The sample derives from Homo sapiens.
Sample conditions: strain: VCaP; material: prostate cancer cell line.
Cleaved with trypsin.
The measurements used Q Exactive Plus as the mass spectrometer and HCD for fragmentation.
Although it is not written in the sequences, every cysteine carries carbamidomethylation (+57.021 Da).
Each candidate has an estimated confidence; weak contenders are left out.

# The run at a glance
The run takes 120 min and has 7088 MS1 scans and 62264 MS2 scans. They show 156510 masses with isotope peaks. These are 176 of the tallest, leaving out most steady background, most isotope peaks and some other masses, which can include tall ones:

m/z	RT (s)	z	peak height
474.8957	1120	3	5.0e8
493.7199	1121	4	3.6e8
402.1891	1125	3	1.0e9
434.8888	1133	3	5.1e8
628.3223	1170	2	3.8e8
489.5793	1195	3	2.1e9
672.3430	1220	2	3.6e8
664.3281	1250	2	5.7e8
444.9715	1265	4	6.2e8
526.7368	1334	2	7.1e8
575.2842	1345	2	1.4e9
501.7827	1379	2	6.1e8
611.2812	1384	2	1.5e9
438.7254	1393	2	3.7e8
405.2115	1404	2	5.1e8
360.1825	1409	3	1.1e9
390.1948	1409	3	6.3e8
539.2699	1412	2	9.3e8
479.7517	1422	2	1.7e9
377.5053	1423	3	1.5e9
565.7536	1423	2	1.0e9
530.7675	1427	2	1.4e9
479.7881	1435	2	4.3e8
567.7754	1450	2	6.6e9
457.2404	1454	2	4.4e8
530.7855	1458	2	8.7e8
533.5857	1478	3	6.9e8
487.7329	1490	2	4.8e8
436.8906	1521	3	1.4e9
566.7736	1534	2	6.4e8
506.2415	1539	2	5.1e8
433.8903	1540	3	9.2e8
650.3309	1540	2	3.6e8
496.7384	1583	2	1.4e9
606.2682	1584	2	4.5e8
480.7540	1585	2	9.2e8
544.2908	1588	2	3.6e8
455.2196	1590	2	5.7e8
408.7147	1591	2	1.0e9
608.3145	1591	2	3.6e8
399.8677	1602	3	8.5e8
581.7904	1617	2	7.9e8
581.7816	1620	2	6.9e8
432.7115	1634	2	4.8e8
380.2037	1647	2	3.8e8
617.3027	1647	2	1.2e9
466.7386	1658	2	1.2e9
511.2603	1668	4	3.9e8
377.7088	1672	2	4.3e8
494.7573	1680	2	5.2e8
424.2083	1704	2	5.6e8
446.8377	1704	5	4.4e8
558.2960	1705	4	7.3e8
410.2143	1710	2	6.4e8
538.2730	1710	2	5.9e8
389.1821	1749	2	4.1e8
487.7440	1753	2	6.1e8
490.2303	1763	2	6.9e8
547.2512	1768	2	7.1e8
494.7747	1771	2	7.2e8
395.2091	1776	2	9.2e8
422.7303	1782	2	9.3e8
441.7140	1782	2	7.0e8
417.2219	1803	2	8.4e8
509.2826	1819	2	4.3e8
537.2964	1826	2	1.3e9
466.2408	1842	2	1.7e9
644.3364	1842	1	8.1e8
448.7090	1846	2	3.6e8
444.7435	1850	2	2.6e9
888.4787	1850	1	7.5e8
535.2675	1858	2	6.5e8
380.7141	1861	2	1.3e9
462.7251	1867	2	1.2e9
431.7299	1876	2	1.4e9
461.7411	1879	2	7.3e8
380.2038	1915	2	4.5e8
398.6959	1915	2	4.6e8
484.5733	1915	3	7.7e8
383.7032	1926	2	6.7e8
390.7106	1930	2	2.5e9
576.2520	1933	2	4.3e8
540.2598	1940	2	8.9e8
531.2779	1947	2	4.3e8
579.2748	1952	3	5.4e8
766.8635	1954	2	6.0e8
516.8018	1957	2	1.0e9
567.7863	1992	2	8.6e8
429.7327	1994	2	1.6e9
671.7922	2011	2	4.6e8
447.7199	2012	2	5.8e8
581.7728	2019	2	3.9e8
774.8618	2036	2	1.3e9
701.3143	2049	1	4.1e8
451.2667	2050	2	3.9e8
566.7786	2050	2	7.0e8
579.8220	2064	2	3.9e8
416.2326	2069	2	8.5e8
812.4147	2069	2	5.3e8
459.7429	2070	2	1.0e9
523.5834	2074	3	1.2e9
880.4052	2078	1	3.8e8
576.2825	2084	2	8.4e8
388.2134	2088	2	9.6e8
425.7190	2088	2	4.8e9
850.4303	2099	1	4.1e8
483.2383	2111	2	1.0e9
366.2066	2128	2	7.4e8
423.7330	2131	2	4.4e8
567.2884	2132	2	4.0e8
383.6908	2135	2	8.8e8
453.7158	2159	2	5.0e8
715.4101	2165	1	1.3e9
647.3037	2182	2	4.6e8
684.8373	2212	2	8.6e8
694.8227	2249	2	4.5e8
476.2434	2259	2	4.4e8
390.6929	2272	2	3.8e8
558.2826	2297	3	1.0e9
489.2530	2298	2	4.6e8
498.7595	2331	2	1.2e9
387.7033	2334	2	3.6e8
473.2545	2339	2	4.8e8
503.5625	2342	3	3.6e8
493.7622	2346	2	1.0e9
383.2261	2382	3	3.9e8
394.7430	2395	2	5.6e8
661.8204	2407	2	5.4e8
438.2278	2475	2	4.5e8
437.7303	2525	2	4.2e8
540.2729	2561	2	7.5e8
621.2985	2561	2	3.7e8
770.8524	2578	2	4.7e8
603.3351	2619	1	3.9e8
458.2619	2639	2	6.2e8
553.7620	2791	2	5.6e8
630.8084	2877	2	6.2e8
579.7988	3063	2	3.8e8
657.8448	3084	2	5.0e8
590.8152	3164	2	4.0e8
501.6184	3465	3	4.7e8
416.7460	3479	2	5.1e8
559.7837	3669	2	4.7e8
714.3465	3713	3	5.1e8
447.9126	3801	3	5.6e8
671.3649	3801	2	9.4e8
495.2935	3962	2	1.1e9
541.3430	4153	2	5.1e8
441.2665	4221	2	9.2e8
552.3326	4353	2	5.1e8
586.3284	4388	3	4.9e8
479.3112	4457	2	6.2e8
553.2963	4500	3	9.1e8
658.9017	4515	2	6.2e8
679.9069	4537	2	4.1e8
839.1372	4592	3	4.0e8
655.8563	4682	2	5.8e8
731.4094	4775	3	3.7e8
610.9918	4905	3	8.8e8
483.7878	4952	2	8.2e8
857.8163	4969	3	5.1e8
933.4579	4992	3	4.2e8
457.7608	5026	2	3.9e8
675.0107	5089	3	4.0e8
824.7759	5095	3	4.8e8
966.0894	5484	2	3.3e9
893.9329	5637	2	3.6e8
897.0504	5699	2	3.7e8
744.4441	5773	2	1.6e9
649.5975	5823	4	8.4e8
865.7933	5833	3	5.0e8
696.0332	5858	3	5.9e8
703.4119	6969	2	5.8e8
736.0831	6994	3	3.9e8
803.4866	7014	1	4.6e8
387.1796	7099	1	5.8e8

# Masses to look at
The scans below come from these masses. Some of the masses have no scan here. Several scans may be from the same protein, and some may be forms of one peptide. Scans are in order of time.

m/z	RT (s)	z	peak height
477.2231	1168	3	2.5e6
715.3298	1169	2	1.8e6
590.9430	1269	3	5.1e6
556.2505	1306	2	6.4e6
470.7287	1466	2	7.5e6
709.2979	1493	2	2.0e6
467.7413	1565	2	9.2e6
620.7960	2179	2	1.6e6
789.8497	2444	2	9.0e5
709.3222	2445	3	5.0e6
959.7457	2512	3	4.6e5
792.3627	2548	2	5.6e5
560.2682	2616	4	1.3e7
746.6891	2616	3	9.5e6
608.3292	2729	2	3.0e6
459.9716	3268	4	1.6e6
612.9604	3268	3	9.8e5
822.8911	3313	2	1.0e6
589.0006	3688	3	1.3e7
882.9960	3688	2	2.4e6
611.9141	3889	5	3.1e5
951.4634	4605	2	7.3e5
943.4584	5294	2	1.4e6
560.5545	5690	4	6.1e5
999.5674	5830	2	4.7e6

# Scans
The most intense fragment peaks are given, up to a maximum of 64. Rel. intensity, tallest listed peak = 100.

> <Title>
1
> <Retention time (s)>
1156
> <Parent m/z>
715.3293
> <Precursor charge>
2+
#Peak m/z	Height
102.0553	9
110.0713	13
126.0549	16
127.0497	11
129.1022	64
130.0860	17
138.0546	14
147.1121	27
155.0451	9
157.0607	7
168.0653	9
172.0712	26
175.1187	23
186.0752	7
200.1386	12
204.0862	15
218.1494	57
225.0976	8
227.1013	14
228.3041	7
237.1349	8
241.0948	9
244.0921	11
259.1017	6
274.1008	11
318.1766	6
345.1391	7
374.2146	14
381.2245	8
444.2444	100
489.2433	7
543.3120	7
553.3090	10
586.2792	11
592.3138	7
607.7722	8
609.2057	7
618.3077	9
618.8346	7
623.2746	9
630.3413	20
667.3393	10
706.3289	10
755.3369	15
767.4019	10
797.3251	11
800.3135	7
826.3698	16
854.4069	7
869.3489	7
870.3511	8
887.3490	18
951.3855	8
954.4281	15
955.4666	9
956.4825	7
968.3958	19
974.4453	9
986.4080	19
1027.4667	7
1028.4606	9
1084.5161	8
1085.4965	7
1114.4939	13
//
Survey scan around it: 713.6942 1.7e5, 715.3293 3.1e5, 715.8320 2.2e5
Interpretation: GNSSETSHSVPEAK
How sure: 99%
Assigned peaks:
147.1121  y1
218.1494  y2
444.2444  y4
543.3120  y5
630.3413  y6
767.4019  y7
955.4666  y9
1084.5161  y10
586.2792  y11²⁺
172.0712  b2
259.1017  b3
800.3135  b8
887.3490  b9
986.4080  b10
129.1022  y1-H2O
130.0860  y1-NH3
200.1386  y2-H2O
155.0451  b2-NH3
241.0948  b3-H2O
968.3958  b10-H2O
706.3289  prec-H2O²⁺
225.0976  int(SH)
227.1013  int(PE)
102.0553  imm(E)
110.0713  imm(H)

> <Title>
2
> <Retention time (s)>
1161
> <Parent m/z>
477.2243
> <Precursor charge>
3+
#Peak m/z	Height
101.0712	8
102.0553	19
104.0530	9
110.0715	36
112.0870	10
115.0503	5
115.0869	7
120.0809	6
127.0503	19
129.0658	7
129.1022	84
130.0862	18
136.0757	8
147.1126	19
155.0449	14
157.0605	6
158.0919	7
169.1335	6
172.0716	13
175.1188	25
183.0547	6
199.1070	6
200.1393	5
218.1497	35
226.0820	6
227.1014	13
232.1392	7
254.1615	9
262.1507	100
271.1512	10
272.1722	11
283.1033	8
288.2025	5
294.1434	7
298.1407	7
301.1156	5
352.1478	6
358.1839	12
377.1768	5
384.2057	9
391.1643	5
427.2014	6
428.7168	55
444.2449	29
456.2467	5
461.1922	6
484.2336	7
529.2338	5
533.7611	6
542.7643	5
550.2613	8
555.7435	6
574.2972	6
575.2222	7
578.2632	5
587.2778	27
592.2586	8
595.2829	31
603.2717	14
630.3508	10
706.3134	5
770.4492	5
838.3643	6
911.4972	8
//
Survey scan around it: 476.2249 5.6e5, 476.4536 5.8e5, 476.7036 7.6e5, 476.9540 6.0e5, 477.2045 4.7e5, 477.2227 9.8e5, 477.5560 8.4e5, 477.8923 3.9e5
The same neutral mass as scan 1, at another charge and at about the same time. Recurring here: that scan's b2, y1, y2, y4 and y6.
Interpretation: GNSSETSHSVPEAK
How sure: 99%
Assigned peaks:
147.1126  y1
218.1497  y2
444.2449  y4
630.3508  y6
384.2057  y7²⁺
542.7643  y10²⁺
172.0716  b2
129.1022  y1-H2O
130.0862  y1-NH3
200.1393  y2-H2O
533.7611  y10-H2O²⁺
155.0449  b2-NH3
298.1407  int(PEA)
102.0553  imm(E)
110.0715  imm(H)

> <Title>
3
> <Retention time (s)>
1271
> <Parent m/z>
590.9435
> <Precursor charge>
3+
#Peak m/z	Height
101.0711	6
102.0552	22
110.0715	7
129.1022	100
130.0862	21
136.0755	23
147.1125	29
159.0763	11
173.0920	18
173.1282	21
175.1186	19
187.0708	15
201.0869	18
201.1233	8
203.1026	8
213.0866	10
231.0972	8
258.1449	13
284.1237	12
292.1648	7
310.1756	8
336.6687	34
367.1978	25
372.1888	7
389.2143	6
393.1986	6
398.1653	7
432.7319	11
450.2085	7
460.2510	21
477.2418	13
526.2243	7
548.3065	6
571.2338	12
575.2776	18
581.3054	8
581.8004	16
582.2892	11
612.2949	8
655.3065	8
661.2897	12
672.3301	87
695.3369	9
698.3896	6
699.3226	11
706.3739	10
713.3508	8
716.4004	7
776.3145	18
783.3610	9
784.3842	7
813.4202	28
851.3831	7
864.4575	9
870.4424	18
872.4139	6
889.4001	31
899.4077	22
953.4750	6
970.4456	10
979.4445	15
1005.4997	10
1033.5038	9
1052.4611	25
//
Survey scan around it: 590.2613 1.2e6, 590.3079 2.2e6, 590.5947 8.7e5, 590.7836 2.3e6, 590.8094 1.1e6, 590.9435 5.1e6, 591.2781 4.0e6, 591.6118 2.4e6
Interpretation: AEKPDATADAEPDANQK
How sure: 99%
Assigned peaks:
147.1125  y1
389.2143  y3
460.2510  y4
575.2776  y5
672.3301  y6
336.6687  y6²⁺
872.4139  y8
201.0869  b2
612.2949  b6
713.3508  b7
784.3842  b8
899.4077  b9
450.2085  b9²⁺
970.4456  b10
129.1022  y1-H2O
130.0862  y1-NH3
258.1449  y2-NH3
372.1888  y3-NH3
655.3065  y6-NH3
783.3610  y7-H2O
695.3369  b7-H2O
173.0920  a2
284.1237  int(PDA)
398.1653  int(PDAN)
526.2243  int(PDANQ)
571.2338  int(PDATAD)
101.0711  imm(Q)
102.0552  imm(E)

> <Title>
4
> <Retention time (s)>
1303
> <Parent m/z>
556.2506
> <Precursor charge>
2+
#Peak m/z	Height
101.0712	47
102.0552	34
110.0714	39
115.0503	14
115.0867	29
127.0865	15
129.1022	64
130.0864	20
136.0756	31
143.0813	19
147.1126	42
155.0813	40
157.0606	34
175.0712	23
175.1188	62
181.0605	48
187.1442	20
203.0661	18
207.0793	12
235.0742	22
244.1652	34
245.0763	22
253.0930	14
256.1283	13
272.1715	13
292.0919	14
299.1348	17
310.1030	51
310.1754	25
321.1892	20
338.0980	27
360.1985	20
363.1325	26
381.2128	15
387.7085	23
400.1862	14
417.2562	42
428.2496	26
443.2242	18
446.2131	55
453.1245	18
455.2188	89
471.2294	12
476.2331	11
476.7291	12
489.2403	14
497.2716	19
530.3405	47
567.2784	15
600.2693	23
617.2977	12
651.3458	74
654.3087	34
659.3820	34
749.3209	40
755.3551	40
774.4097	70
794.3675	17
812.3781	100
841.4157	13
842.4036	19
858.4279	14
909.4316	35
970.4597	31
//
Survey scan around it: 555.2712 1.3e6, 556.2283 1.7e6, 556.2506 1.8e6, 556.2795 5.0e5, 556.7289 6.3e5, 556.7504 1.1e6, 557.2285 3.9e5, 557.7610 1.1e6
Interpretation: SDPGTSGEAYK
How sure: 99%
Assigned peaks:
147.1126  y1
310.1754  y2
381.2128  y3
567.2784  y5
654.3087  y6
755.3551  y7
812.3781  y8
909.4316  y9
455.2188  y9²⁺
203.0661  b2
129.1022  y1-H2O
130.0864  y1-NH3
794.3675  y8-H2O
446.2131  y9-H2O²⁺
175.0712  a2
256.1283  int(PGT)
102.0552  imm(E)
136.0756  imm(Y)

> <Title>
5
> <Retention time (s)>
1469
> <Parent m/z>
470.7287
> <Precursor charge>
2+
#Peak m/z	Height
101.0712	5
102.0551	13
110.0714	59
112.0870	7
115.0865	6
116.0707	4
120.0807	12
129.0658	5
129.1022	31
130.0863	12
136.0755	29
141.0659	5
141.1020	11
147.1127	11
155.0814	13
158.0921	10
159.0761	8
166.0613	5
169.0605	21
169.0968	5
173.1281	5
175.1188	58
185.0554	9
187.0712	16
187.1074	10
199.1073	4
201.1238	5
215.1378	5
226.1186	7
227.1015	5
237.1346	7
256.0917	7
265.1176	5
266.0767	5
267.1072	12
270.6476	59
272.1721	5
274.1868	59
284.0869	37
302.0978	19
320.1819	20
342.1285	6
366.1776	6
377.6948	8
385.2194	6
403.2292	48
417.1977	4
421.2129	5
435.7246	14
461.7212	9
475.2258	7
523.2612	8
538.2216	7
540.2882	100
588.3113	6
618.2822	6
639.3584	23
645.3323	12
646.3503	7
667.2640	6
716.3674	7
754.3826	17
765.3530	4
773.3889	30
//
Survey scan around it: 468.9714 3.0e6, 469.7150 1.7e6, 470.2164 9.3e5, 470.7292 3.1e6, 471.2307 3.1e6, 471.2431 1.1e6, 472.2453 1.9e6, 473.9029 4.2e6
Interpretation: (fo)-ASDVHEVR
How sure: 90%
Assigned peaks:
175.1188  y1
274.1868  y2
403.2292  y3
540.2882  y4
270.6476  y4²⁺
639.3584  y5
320.1819  y5²⁺
754.3826  y6
377.6948  y6²⁺
421.2129  y7²⁺
187.0712  b2
302.0978  b3
538.2216  b5
667.2640  b6
158.0921  y1-NH3
385.2194  y3-H2O
523.2612  y4-NH3
169.0605  b2-H2O
284.0869  b3-H2O
159.0761  a2
461.7212  prec-H2O²⁺
237.1346  int(VH)
267.1072  int(HE)
366.1776  int(VHE)
102.0551  imm(E)
110.0714  imm(H)
112.0870  imm(R-NH3)

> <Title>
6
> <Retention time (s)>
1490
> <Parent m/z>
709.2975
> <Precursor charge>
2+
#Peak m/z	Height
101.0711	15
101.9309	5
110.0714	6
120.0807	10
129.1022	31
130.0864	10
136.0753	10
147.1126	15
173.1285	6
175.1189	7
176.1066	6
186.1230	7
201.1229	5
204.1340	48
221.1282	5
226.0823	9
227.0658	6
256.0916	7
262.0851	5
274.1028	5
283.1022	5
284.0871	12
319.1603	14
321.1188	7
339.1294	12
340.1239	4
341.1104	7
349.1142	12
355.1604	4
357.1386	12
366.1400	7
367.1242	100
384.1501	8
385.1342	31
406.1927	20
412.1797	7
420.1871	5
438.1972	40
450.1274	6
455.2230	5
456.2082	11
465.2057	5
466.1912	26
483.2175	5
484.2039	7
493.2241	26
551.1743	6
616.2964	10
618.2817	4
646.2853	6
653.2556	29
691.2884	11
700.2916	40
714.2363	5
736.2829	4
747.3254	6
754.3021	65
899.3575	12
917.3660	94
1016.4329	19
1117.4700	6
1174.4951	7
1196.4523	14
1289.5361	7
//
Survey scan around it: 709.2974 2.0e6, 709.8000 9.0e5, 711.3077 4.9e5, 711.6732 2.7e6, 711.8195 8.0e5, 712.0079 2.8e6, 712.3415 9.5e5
Interpretation: QN(deam)GTVYTCSSDGK
How sure: 99%
Assigned peaks:
147.1126  y1
204.1340  y2
319.1603  y3
406.1927  y4
493.2241  y5
653.2556  y6
754.3021  y7
917.3660  y8
1016.4329  y9
1174.4951  y11
1289.5361  y12
129.1022  y1-H2O
130.0864  y1-NH3
186.1230  y2-H2O
899.3575  y8-H2O
226.0823  b2-H2O
227.0658  b2-NH3
283.1022  b3-H2O
284.0871  b3-NH3
384.1501  b4-H2O
385.1342  b4-NH3
483.2175  b5-H2O
484.2039  b5-NH3
646.2853  b6-H2O
747.3254  b7-H2O
1196.4523  b11-H2O
101.0711  a1
700.2916  prec-H2O²⁺
173.1285  int(TV-CO)
201.1229  int(TV)
256.0916  int(N(deam)GT-H2O)
262.0851  int(TC)
274.1028  int(N(deam)GT)
349.1142  int(TCS)
450.1274  int(CSSD)
136.0753  imm(Y)

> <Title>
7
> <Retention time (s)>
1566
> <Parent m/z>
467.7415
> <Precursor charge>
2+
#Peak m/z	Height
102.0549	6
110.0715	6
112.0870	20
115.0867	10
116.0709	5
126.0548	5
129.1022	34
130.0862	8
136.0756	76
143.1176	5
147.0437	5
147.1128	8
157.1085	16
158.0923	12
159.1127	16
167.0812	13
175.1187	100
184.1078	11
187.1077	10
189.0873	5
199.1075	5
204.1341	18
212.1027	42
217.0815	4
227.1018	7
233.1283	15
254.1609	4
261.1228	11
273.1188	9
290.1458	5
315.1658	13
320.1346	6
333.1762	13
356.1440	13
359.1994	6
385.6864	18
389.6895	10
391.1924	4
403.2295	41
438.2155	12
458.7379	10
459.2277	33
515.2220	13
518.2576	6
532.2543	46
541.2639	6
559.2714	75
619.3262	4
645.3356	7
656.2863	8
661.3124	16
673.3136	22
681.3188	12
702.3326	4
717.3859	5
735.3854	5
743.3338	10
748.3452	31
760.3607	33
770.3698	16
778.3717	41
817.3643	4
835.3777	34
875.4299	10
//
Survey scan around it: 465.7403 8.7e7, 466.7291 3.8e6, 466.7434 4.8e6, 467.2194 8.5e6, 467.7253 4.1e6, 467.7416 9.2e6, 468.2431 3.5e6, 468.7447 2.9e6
Interpretation: RPYDLDR
How sure: 99%
Assigned peaks:
175.1187  y1
290.1458  y2
403.2295  y3
518.2576  y4
681.3188  y5
778.3717  y6
389.6895  y6²⁺
254.1609  b2
532.2543  b4
645.3356  b5
760.3607  b6
157.1085  y1-H2O
158.0923  y1-NH3
273.1188  y2-NH3
515.2220  b4-NH3
743.3338  b6-NH3
458.7379  prec-H2O²⁺
459.2277  prec-NH3²⁺
112.0870  imm(R-NH3)
136.0756  imm(Y)
Probable co-eluting peptide: YPNPEEGK [z=2] - y1 147.1128, y2 204.1341, b2 261.1228, y3 333.1762, y5 559.2714, y6 673.3136, y7 770.3698

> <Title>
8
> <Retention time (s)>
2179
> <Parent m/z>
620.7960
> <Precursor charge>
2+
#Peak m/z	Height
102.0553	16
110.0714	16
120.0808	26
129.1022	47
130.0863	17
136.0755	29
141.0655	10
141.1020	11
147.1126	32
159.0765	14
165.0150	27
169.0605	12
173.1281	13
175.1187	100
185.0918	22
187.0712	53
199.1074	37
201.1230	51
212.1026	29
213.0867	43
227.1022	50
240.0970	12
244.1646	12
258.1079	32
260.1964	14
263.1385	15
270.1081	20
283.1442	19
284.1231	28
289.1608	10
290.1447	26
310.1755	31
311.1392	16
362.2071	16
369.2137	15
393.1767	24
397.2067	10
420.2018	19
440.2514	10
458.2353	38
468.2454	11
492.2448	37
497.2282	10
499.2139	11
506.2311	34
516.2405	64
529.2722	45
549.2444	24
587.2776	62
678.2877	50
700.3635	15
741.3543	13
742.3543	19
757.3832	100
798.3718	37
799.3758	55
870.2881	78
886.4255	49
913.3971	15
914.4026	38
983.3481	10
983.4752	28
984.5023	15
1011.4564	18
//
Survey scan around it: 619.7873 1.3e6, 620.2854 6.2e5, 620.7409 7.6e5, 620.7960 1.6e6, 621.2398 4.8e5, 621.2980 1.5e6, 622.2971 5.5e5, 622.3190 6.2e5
Interpretation: ADAPEGLAPEDR
How sure: 99%
Assigned peaks:
175.1187  y1
290.1447  y2
516.2405  y4
587.2776  y5
700.3635  y6
757.3832  y7
886.4255  y8
983.4752  y9
492.2448  y9²⁺
187.0712  b2
258.1079  b3
499.2139  y4-NH3
169.0605  b2-H2O
240.0970  b3-H2O
159.0765  a2
284.1231  int(DAP)
397.2067  int(PEGL)
468.2454  int(PEGLA)
102.0553  imm(E)

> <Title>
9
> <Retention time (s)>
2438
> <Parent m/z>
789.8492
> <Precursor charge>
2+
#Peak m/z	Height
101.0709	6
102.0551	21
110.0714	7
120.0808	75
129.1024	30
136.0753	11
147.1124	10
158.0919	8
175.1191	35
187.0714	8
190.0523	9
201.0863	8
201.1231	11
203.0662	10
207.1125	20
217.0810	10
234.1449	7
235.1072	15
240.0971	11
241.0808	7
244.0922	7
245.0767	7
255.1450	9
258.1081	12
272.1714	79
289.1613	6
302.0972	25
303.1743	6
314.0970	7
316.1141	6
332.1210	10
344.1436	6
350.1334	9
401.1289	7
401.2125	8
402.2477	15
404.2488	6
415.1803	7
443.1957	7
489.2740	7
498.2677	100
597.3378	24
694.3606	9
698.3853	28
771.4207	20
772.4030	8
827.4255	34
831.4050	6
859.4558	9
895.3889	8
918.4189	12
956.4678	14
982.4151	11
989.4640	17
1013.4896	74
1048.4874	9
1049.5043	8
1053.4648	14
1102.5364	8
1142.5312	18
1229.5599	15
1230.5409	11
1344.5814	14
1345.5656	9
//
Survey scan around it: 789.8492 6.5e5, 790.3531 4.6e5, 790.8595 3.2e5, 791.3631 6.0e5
Interpretation: FSDSEGEETVPEPR
How sure: 99%
Assigned peaks:
175.1191  y1
272.1714  y2
401.2125  y3
498.2677  y4
597.3378  y5
698.3853  y6
827.4255  y7
956.4678  y8
1013.4896  y9
1142.5312  y10
1229.5599  y11
1344.5814  y12
235.1072  b2
350.1334  b3
158.0919  y1-NH3
255.1450  y2-NH3
332.1210  b3-H2O
207.1125  a2
187.0714  int(EG)
201.1231  int(TV)
203.0662  int(SD)
217.0810  int(SE)
316.1141  int(EGE)
102.0551  imm(E)
120.0808  imm(F)

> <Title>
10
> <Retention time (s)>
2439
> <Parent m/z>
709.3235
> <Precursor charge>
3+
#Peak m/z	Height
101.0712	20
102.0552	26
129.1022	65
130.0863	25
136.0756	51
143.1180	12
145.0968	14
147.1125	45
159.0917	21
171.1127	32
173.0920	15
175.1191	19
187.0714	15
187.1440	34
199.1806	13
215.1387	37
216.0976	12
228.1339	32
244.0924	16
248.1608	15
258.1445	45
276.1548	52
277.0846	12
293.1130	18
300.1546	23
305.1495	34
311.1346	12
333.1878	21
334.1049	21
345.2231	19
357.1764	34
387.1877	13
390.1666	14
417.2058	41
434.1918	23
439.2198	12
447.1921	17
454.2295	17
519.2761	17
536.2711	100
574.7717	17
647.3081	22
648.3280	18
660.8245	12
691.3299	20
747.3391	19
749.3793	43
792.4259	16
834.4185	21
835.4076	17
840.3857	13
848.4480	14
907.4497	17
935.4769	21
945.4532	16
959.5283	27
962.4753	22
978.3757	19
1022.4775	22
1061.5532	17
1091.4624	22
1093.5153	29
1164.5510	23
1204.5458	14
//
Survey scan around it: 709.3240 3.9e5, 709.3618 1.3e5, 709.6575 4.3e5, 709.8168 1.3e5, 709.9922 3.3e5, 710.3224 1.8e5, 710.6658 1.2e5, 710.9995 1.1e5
Interpretation: LGEM(ox)WNNTAADDKQPYEK
How sure: 99%
Assigned peaks:
147.1125  y1
276.1548  y2
439.2198  y3
536.2711  y4
792.4259  y6
907.4497  y7
454.2295  y7²⁺
1022.4775  y8
1093.5153  y9
1164.5510  y10
747.3391  y13²⁺
840.3857  y14²⁺
171.1127  b2
300.1546  b3
447.1921  b4
129.1022  y1-H2O
130.0863  y1-NH3
258.1445  y2-H2O
647.3081  y5-NH3
143.1180  a2
334.1049  int(GEM(ox))
390.1666  int(PYE)
101.0712  imm(Q)
102.0552  imm(E)
136.0756  imm(Y)
159.0917  imm(W)

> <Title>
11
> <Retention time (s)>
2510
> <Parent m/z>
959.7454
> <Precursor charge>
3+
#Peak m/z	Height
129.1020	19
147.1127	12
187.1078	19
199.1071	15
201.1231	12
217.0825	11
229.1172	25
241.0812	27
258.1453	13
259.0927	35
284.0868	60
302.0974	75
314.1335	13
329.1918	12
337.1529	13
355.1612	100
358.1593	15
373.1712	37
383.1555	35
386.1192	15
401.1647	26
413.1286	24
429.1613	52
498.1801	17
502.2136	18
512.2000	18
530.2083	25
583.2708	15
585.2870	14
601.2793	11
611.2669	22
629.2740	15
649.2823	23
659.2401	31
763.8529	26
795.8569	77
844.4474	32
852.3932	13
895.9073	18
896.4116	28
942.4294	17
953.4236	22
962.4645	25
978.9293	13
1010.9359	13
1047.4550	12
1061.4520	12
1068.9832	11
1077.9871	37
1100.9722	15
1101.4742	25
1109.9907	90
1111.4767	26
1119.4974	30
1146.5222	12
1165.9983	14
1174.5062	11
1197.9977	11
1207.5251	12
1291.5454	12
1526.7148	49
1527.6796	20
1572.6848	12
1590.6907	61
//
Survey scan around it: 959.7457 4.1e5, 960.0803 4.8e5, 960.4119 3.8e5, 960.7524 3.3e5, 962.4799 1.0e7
Interpretation: EGDVEEPTDDSLPTTGDAGGREPM(ox)EEK
How sure: 99%
Assigned peaks:
147.1127  y1
649.2823  y5
1119.4974  y10
1291.5454  y12
1590.6907  y15
795.8569  y15²⁺
852.3932  y16²⁺
895.9073  y17²⁺
953.4236  y18²⁺
1010.9359  y19²⁺
1061.4520  y20²⁺
1109.9907  y21²⁺
1174.5062  y22²⁺
302.0974  b3
401.1647  b4
530.2083  b5
659.2401  b6
129.1020  y1-H2O
258.1453  y2-H2O
585.2870  y5-CH4SO
1572.6848  y15-H2O
763.8529  y15-CH4SO²⁺
1077.9871  y21-CH4SO²⁺
1100.9722  y21-H2O²⁺
1101.4742  y21-NH3²⁺
1165.9983  y22-NH3²⁺
284.0868  b3-H2O
383.1555  b4-H2O
512.2000  b5-H2O
373.1712  a4
502.2136  a5
199.1071  int(PT)
201.1231  int(SL)
217.0825  int(TD)
229.1172  int(VE)
241.0812  int(EE-H2O)
259.0927  int(EE)
314.1335  int(PTD)
358.1593  int(VEE)
429.1613  int(PTDD)
629.2740  int(PTDDSL)
896.4116  y17²⁺ isotope

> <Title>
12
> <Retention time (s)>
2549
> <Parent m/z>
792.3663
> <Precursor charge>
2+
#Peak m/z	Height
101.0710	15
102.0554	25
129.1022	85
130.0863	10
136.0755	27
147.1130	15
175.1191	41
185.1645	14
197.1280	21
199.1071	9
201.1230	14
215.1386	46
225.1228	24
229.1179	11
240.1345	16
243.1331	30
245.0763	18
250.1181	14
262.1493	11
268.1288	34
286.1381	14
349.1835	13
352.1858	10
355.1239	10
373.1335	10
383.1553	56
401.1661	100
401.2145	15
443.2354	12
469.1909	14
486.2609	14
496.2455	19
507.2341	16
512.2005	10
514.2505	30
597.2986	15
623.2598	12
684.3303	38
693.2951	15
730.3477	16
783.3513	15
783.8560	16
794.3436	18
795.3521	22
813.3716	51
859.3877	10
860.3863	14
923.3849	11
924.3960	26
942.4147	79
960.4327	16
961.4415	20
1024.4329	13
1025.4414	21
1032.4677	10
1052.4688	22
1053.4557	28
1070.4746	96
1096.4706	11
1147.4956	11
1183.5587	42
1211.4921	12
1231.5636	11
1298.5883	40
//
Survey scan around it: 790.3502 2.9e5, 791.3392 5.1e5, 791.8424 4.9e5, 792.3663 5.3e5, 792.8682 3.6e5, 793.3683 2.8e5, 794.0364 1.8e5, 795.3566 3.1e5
Interpretation: (fo)-EKDIQEESTFSSR
How sure: 80%
Other contenders: EK(fo)DIQEESTFSSR - 10%
Too few site-determining ions to place the modification firmly.
Assigned peaks (best match):
175.1191  y1
262.1493  y2
349.1835  y3
496.2455  y4
597.2986  y5
684.3303  y6
813.3716  y7
942.4147  y8
1070.4746  y9
1183.5587  y10
1298.5883  y11
286.1381  b2
401.1661  b3
514.2505  b4
924.3960  y8-H2O
1052.4688  y9-H2O
1053.4557  y9-NH3
268.1288  b2-H2O
383.1553  b3-H2O
783.3513  prec-H2O²⁺
783.8560  prec-NH3²⁺
201.1230  int(DI-CO)
229.1179  int(DI)
101.0710  imm(Q)
102.0554  imm(E)

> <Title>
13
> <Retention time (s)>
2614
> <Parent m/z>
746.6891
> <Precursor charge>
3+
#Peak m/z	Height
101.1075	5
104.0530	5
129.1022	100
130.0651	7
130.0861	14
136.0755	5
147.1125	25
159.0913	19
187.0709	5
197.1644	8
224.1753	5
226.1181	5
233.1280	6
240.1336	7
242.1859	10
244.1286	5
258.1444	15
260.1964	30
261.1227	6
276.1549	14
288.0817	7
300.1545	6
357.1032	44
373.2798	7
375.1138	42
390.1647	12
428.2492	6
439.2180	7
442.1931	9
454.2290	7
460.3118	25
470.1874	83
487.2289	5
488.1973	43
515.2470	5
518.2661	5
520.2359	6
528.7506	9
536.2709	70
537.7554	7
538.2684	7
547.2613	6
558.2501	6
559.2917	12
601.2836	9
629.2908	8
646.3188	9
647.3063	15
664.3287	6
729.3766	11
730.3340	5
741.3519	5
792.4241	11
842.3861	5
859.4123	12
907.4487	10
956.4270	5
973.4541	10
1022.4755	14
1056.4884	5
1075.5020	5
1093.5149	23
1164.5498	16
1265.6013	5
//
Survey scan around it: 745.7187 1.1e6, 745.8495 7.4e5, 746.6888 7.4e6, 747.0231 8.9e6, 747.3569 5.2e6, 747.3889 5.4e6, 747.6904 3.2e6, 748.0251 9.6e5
Compared with scan 10, the neutral mass is about 112.10 Da heavier. Shared peaks include scan 10's y3, y4, y6, y7, y7²⁺, y8, y9 and y10. Moved by the same mass: that scan's b4 to 559.2917 (b5 here).
Interpretation: KLGEMWNNTAADDKQPYEK
How sure: 99%
Assigned peaks:
147.1125  y1
276.1549  y2
439.2180  y3
536.2709  y4
664.3287  y5
792.4241  y6
907.4487  y7
454.2290  y7²⁺
1022.4755  y8
1093.5149  y9
547.2613  y9²⁺
1164.5498  y10
1265.6013  y11
242.1859  b2
428.2492  b4
559.2917  b5
859.4123  b7
973.4541  b8
487.2289  b8²⁺
537.7554  b9²⁺
129.1022  y1-H2O
130.0861  y1-NH3
258.1444  y2-H2O
646.3188  y5-H2O
647.3063  y5-NH3
1075.5020  y9-H2O
224.1753  b2-H2O
842.3861  b7-NH3
956.4270  b8-NH3
1056.4884  b9-H2O
528.7506  b9-H2O²⁺
101.1075  a1
187.0709  int(GE)
226.1181  int(QP)
233.1280  int(PY-CO)
244.1286  int(DK)
261.1227  int(PY)
300.1545  int(LGE)
390.1647  int(PYE)
104.0530  imm(M)
136.0755  imm(Y)
159.0913  imm(W)

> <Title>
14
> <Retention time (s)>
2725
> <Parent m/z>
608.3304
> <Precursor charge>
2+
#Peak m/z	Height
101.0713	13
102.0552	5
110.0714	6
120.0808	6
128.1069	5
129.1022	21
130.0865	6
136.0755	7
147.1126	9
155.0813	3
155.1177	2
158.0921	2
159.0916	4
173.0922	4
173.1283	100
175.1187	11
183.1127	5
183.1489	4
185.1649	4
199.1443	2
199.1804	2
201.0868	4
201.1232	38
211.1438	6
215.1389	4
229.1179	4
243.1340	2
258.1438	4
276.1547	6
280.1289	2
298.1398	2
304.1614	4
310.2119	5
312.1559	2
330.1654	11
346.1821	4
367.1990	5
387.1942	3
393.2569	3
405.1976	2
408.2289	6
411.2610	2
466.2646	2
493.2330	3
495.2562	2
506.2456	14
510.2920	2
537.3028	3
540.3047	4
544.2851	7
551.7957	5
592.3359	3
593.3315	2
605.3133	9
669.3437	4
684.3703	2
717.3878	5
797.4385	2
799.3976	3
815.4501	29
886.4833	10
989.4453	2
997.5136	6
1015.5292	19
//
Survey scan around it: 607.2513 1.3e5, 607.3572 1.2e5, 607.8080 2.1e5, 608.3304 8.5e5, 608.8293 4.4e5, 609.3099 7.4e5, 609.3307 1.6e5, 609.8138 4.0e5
Interpretation: TVEAPLVTEEK
How sure: 99%
Assigned peaks:
147.1126  y1
276.1547  y2
405.1976  y3
506.2456  y4
605.3133  y5
815.4501  y7
408.2289  y7²⁺
886.4833  y8
1015.5292  y9
201.1232  b2
330.1654  b3
129.1022  y1-H2O
130.0865  y1-NH3
258.1438  y2-H2O
797.4385  y7-H2O
997.5136  y9-H2O
183.1127  b2-H2O
312.1559  b3-H2O
593.3315  b6-H2O
173.1283  a2
173.0922  int(EA-CO)
183.1489  int(PL-CO)
201.0868  int(EA)
211.1438  int(PL)
229.1179  int(VE)
280.1289  int(EAP-H2O)
298.1398  int(EAP)
310.2119  int(PLV)
411.2610  int(PLVT)
540.3047  int(PLVTE)
669.3437  int(PLVTEE)
102.0552  imm(E)

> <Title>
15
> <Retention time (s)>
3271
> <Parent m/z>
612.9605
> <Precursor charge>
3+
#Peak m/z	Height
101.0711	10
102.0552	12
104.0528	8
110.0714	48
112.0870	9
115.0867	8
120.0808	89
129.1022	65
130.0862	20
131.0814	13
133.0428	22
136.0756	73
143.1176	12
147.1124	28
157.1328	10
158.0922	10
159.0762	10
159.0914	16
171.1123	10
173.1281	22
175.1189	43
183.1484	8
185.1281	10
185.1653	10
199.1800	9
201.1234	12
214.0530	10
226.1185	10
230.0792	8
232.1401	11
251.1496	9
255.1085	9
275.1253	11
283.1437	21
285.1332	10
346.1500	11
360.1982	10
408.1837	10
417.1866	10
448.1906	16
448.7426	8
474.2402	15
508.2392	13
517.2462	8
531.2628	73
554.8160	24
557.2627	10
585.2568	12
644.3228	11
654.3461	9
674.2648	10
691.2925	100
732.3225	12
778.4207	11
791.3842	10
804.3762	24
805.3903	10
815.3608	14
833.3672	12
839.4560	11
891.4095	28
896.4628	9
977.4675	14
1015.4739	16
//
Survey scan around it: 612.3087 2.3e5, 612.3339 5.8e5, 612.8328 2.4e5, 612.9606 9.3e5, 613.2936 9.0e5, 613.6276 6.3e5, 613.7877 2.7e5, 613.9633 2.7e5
Interpretation: YFHHFTLSLCGNQGR
How sure: 99%
Assigned peaks:
175.1189  y1
232.1401  y2
360.1982  y3
474.2402  y4
531.2628  y5
691.2925  y6
346.1500  y6²⁺
804.3762  y7
891.4095  y8
585.2568  b4
732.3225  b5
833.3672  b6
417.1866  b6²⁺
517.2462  b8²⁺
158.0922  y1-NH3
674.2648  y6-NH3
815.3608  b6-H2O
408.1837  b6-H2O²⁺
1015.4739  b8-H2O
508.2392  b8-H2O²⁺
283.1437  a2
557.2627  a4
173.1281  int(LS-CO)
201.1234  int(LS)
275.1253  int(HH)
285.1332  int(FH)
101.0711  imm(Q)
110.0714  imm(H)
112.0870  imm(R-NH3)
120.0808  imm(F)
133.0428  imm(C(cam))
136.0756  imm(Y)

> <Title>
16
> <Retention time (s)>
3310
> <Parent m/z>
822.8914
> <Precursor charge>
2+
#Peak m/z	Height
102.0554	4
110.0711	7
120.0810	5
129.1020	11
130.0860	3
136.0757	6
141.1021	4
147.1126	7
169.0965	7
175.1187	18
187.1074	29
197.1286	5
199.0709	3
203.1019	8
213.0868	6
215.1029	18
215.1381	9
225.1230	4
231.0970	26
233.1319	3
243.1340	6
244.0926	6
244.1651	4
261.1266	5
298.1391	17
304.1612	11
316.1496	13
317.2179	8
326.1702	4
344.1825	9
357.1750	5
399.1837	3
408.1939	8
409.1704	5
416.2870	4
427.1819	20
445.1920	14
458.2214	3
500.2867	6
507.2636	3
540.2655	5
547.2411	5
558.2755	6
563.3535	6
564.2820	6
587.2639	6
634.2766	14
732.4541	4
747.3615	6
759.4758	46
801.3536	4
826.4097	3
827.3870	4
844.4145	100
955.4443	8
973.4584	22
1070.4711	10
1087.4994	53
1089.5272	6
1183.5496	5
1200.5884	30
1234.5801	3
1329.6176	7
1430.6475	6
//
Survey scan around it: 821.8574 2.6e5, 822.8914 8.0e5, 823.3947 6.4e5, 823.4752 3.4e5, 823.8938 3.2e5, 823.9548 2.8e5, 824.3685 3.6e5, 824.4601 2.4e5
Interpretation: N(deam)VTELNEPLSNEER
How sure: 99%
Assigned peaks:
175.1187  y1
304.1612  y2
547.2411  y4
634.2766  y5
747.3615  y6
844.4145  y7
973.4584  y8
1087.4994  y9
1200.5884  y10
1329.6176  y11
215.1029  b2
316.1496  b3
445.1920  b4
558.2755  b5
801.3536  b7
826.4097  y7-H2O
827.3870  y7-NH3
955.4443  y8-H2O
1070.4711  y9-NH3
1183.5496  y10-NH3
298.1391  b3-H2O
427.1819  b4-H2O
540.2655  b5-H2O
187.1074  a2
203.1019  int(TE-CO)
213.0868  int(TE-H2O)
215.1381  int(EL-CO)
225.1230  int(EL-H2O)
231.0970  int(TE)
243.1340  int(EL)
244.0926  int(NE)
326.1702  int(TEL-H2O)
344.1825  int(TEL)
357.1750  int(ELN)
458.2214  int(TELN)
102.0554  imm(E)

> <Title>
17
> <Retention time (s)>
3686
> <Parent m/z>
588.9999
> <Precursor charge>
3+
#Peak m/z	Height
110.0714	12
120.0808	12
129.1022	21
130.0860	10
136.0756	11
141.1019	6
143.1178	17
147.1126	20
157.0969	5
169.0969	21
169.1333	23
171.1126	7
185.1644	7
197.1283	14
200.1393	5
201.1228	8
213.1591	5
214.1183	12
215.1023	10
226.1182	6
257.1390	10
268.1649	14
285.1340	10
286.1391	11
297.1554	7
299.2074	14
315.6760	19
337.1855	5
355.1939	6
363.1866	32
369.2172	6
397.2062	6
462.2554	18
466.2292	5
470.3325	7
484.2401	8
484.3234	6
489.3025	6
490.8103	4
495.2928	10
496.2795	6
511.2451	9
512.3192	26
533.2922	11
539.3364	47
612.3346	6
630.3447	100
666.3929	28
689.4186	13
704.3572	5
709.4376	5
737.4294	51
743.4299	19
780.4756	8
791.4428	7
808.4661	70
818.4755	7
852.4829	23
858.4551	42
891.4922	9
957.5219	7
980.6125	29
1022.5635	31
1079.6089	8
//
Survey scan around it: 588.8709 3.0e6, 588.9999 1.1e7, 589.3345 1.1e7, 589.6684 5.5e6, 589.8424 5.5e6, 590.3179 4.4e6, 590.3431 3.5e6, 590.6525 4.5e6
Interpretation: KGVNLPGAAVDLPAVSEK
How sure: 99%
Assigned peaks:
147.1126  y1
363.1866  y3
462.2554  y4
533.2922  y5
630.3447  y6
315.6760  y6²⁺
743.4299  y7
858.4551  y8
957.5219  y9
512.3192  b5
666.3929  b7
737.4294  b8
369.2172  b8²⁺
808.4661  b9
1022.5635  b11
129.1022  y1-H2O
130.0860  y1-NH3
612.3346  y6-H2O
169.0969  b2-NH3
268.1649  b3-NH3
495.2928  b5-NH3
791.4428  b9-NH3
484.3234  a5
709.4376  a8
780.4756  a9
143.1178  int(AV-CO)
157.0969  int(GV)
171.1126  int(AV)
214.1183  int(VN)
215.1023  int(VD)
226.1182  int(PGA)
286.1391  int(AVD)
297.1554  int(PGAA)
397.2062  int(DLPA)
484.2401  int(PAVSE)

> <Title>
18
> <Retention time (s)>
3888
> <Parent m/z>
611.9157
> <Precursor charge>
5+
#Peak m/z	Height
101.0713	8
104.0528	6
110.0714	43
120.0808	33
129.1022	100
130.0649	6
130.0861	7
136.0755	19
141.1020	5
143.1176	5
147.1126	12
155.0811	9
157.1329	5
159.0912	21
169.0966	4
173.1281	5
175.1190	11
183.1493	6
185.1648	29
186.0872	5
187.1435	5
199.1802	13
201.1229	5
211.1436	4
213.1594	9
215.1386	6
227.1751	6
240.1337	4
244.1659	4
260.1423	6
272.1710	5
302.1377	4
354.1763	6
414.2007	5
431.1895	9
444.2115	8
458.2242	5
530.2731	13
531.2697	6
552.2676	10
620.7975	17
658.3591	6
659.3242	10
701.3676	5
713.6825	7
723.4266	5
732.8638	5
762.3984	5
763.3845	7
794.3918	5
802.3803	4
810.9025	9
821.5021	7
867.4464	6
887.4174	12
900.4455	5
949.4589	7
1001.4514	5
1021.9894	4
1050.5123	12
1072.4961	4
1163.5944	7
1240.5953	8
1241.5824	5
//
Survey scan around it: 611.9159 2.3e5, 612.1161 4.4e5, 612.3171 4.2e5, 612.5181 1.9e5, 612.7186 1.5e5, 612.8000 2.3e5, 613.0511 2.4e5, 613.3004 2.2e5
Interpretation: MKPGFEVKPPELDPLHPAANPMEHFAR
How sure: 90%
Assigned peaks:
175.1190  y1
659.3242  y5
887.4174  y7
444.2115  y7²⁺
1001.4514  y8
1072.4961  y9
1240.5953  y11
620.7975  y11²⁺
414.2007  y11³⁺
794.3918  y14²⁺
713.6825  y19³⁺
900.4455  y24³⁺
260.1423  b2
240.1337  int(PAA)
354.1763  int(PAAN)
431.1895  int(PGFE)
552.2676  int(PPELD)
104.0528  imm(M)
110.0714  imm(H)
120.0808  imm(F)

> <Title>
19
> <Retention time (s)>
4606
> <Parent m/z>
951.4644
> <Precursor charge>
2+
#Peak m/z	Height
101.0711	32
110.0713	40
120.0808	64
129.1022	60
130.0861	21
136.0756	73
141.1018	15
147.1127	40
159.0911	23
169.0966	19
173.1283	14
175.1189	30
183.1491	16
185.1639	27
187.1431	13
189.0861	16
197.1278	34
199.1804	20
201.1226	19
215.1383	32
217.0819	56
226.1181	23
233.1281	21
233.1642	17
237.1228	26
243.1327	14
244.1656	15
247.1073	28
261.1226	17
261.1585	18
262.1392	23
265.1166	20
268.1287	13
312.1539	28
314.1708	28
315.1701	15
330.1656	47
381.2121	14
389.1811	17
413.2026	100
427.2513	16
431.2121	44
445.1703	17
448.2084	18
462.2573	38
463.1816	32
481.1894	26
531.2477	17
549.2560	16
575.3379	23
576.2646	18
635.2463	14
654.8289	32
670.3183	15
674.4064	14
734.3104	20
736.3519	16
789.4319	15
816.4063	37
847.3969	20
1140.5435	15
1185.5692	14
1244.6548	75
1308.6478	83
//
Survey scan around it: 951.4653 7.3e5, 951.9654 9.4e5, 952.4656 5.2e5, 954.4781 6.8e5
Interpretation: TDITYPAGFM(ox)DVISIDK
How sure: 99%
Assigned peaks:
147.1127  y1
262.1392  y2
462.2573  y4
575.3379  y5
674.4064  y6
789.4319  y7
1308.6478  y12
654.8289  y12²⁺
736.3519  y13²⁺
217.0819  b2
330.1656  b3
431.2121  b4
129.1022  y1-H2O
130.0861  y1-NH3
1244.6548  y12-CH4SO
312.1539  b3-H2O
413.2026  b4-H2O
576.2646  b5-H2O
189.0861  a2
141.1018  int(PA-CO)
169.0966  int(PA)
173.1283  int(IS-CO)
187.1431  int(IT-CO)
197.1278  int(IT-H2O)
201.1226  int(IS)
215.1383  int(IT)
226.1181  int(PAG)
233.1281  int(YP-CO)
237.1228  int(TY-CO)
247.1073  int(TY-H2O)
261.1226  int(YP)
265.1166  int(TY)
389.1811  int(YPAG)
635.2463  int(PAGFM(ox)D)
120.0808  imm(F)
136.0756  imm(Y)

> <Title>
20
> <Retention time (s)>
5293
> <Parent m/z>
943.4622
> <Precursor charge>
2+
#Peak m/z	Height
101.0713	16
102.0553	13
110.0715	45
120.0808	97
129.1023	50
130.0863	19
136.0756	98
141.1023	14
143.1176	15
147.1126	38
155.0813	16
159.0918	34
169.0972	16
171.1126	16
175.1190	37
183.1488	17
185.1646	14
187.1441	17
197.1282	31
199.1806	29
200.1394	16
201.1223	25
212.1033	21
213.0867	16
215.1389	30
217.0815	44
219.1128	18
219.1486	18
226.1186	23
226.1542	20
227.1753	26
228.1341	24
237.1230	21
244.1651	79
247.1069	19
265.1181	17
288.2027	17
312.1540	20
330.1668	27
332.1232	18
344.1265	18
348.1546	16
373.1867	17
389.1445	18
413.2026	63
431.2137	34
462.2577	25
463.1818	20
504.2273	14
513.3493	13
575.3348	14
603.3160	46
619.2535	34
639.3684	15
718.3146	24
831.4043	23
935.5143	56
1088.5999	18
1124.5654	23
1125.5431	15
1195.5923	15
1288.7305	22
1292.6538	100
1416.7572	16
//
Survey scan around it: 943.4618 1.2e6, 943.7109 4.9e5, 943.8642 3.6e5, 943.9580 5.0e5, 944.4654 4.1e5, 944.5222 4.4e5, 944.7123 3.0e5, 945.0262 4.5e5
Relative to scan 19, the neutral mass is about 16.00 Da lighter. The peaks in common include scan 19's b2, b3, b4, y1, y4 and y5. Shifted by that mass: scan 19's y12 to 1292.6538.
Interpretation: TDITYPAGFMDVISIDK
How sure: 90%
Assigned peaks:
147.1126  y1
462.2577  y4
575.3348  y5
1124.5654  y10
1195.5923  y11
1292.6538  y12
217.0815  b2
330.1668  b3
431.2137  b4
129.1023  y1-H2O
130.0863  y1-NH3
312.1540  b3-H2O
413.2026  b4-H2O
226.1186  int(PAG)
373.1867  int(PAGF)
504.2273  int(PAGFM)
619.2535  int(PAGFMD)
120.0808  imm(F)
136.0756  imm(Y)

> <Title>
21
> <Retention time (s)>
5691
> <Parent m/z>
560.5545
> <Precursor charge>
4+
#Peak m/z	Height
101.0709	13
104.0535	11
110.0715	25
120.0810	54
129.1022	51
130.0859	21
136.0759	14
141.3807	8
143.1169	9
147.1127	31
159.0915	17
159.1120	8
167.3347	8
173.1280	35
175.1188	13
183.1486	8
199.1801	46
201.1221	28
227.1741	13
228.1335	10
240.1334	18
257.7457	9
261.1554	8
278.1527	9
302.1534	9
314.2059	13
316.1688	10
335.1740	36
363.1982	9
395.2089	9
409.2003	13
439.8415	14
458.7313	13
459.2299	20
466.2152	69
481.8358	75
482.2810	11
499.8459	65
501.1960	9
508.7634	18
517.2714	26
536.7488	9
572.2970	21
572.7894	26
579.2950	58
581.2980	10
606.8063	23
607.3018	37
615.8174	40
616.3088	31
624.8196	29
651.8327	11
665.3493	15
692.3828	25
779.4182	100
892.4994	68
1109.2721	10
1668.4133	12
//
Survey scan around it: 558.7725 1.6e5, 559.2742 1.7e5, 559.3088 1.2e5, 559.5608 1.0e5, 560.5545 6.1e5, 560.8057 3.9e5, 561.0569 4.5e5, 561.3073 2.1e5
Interpretation: QKEQSPHVVQSVISLIMGMK
How sure: 99%
Assigned peaks:
147.1127  y1
278.1527  y2
335.1740  y3
466.2152  y4
579.2950  y5
692.3828  y6
779.4182  y7
892.4994  y8
517.2714  b9²⁺
581.2980  b10²⁺
624.8196  b11²⁺
129.1022  y1-H2O
130.0859  y1-NH3
240.1334  b2-NH3
120.0810  b2-H2O²⁺
409.2003  b7-H2O²⁺
458.7313  b8-H2O²⁺
459.2299  b8-NH3²⁺
508.7634  b9-NH3²⁺
572.2970  b10-H2O²⁺
572.7894  b10-NH3²⁺
615.8174  b11-H2O²⁺
616.3088  b11-NH3²⁺
665.3493  b12-H2O²⁺
101.0709  a1
173.1280  int(IS-CO)
199.1801  int(LI-CO)
201.1221  int(IS)
227.1741  int(LI)
228.1335  int(VQ)
302.1534  int(IMG)
314.2059  int(ISL)
104.0535  imm(M)
110.0715  imm(H)

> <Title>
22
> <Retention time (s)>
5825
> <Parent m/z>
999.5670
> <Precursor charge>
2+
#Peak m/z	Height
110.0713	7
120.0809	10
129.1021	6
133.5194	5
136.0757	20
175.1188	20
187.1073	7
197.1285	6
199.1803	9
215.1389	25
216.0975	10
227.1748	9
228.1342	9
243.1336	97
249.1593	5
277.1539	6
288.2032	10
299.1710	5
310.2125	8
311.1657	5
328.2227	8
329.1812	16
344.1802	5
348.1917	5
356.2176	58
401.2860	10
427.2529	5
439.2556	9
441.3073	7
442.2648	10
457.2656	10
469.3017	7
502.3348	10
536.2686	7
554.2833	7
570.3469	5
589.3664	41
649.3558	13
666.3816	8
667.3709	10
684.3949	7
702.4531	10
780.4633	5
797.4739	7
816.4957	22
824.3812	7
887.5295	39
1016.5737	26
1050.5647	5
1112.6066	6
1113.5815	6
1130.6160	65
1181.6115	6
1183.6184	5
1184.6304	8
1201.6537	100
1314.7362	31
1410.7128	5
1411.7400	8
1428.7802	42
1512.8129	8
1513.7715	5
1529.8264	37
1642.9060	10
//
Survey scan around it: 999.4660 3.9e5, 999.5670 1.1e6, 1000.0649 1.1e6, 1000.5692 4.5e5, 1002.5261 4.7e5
Interpretation: LEILTNLANEANISTLLR
How sure: 99%
Assigned peaks:
175.1188  y1
288.2032  y2
401.2860  y3
502.3348  y4
589.3664  y5
702.4531  y6
816.4957  y7
887.5295  y8
1016.5737  y9
1130.6160  y10
1201.6537  y11
1314.7362  y12
1428.7802  y13
1529.8264  y14
1642.9060  y15
243.1336  b2
356.2176  b3
469.3017  b4
570.3469  b5
684.3949  b6
797.4739  b7
1112.6066  y10-H2O
1113.5815  y10-NH3
1184.6304  y11-NH3
649.3558  y12-NH3²⁺
1512.8129  y14-NH3
666.3816  b6-H2O
667.3709  b6-NH3
215.1389  a2
328.2227  a3
441.3073  a4
199.1803  int(IL-CO)
216.0975  int(TN)
227.1748  int(IL)
228.1342  int(NL)
299.1710  int(NLA)
329.1812  int(LTN)
442.2648  int(ILTN)
457.2656  int(EILT)

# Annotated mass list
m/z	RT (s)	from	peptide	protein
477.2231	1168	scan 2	GNSSETSHSVPEAK	SPEN
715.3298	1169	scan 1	GNSSETSHSVPEAK	SPEN
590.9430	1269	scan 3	AEKPDATADAEPDANQK	SPEN
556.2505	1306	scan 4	SDPGTSGEAYK	PARL
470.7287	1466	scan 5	(fo)-ASDVHEVR	PKM
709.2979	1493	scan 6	QN(deam)GTVYTCSSDGK	GTF3C4
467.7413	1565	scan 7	RPYDLDR	SAFB (or a close relative)
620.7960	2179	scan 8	ADAPEGLAPEDR	SPEN
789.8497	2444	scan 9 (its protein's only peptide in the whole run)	FSDSEGEETVPEPR	CLN3 (rests on one peptide)
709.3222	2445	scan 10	LGEM(ox)WNNTAADDKQPYEK	HMGB1
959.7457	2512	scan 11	EGDVEEPTDDSLPTTGDAGGREPM(ox)EEK	GTF3C4
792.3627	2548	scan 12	(fo)-EKDIQEESTFSSR (site uncertain)	LRPPRC
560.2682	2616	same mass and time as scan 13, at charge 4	KLGEMWNNTAADDKQPYEK	HMGB1
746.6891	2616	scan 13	KLGEMWNNTAADDKQPYEK	HMGB1
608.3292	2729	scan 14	TVEAPLVTEEK	SPEN
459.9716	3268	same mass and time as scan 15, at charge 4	YFHHFTLSLCGNQGR	ELAPOR1
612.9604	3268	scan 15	YFHHFTLSLCGNQGR	ELAPOR1
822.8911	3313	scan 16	N(deam)VTELNEPLSNEER	YWHAG
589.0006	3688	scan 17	KGVNLPGAAVDLPAVSEK	PKM
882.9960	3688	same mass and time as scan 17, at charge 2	KGVNLPGAAVDLPAVSEK	PKM
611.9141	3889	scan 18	MKPGFEVKPPELDPLHPAANPMEHFAR	RERE
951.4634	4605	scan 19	TDITYPAGFM(ox)DVISIDK	RPS4X
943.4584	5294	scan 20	TDITYPAGFMDVISIDK	RPS4X
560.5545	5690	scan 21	QKEQSPHVVQSVISLIMGMK	FRYL
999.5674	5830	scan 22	LEILTNLANEANISTLLR	AP3B1

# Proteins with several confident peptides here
- Scans 1, 2, 3, 8 and 14: 4 peptides of Msx2-interacting protein (SPEN, Q96T58). These scans cover residues 1662-1672, 1774-1790, 2192-2203 and 2303-2316 of its 3664 residues.
- Scans 5 and 17: 2 peptides of Pyruvate kinase PKM (PKM, P14618). These scans cover residues 207-224 and 248-255 of its 531 residues.
- Scans 6 and 11: 2 peptides of General transcription factor 3C polypeptide 4 (GTF3C4, Q9UKN8). These scans cover residues 434-446 and 642-668 of its 822 residues.
- Scans 10 and 13: 2 peptides of High mobility group protein B1 (HMGB1, P09429). These scans cover residues 128-146 of its 215 residues.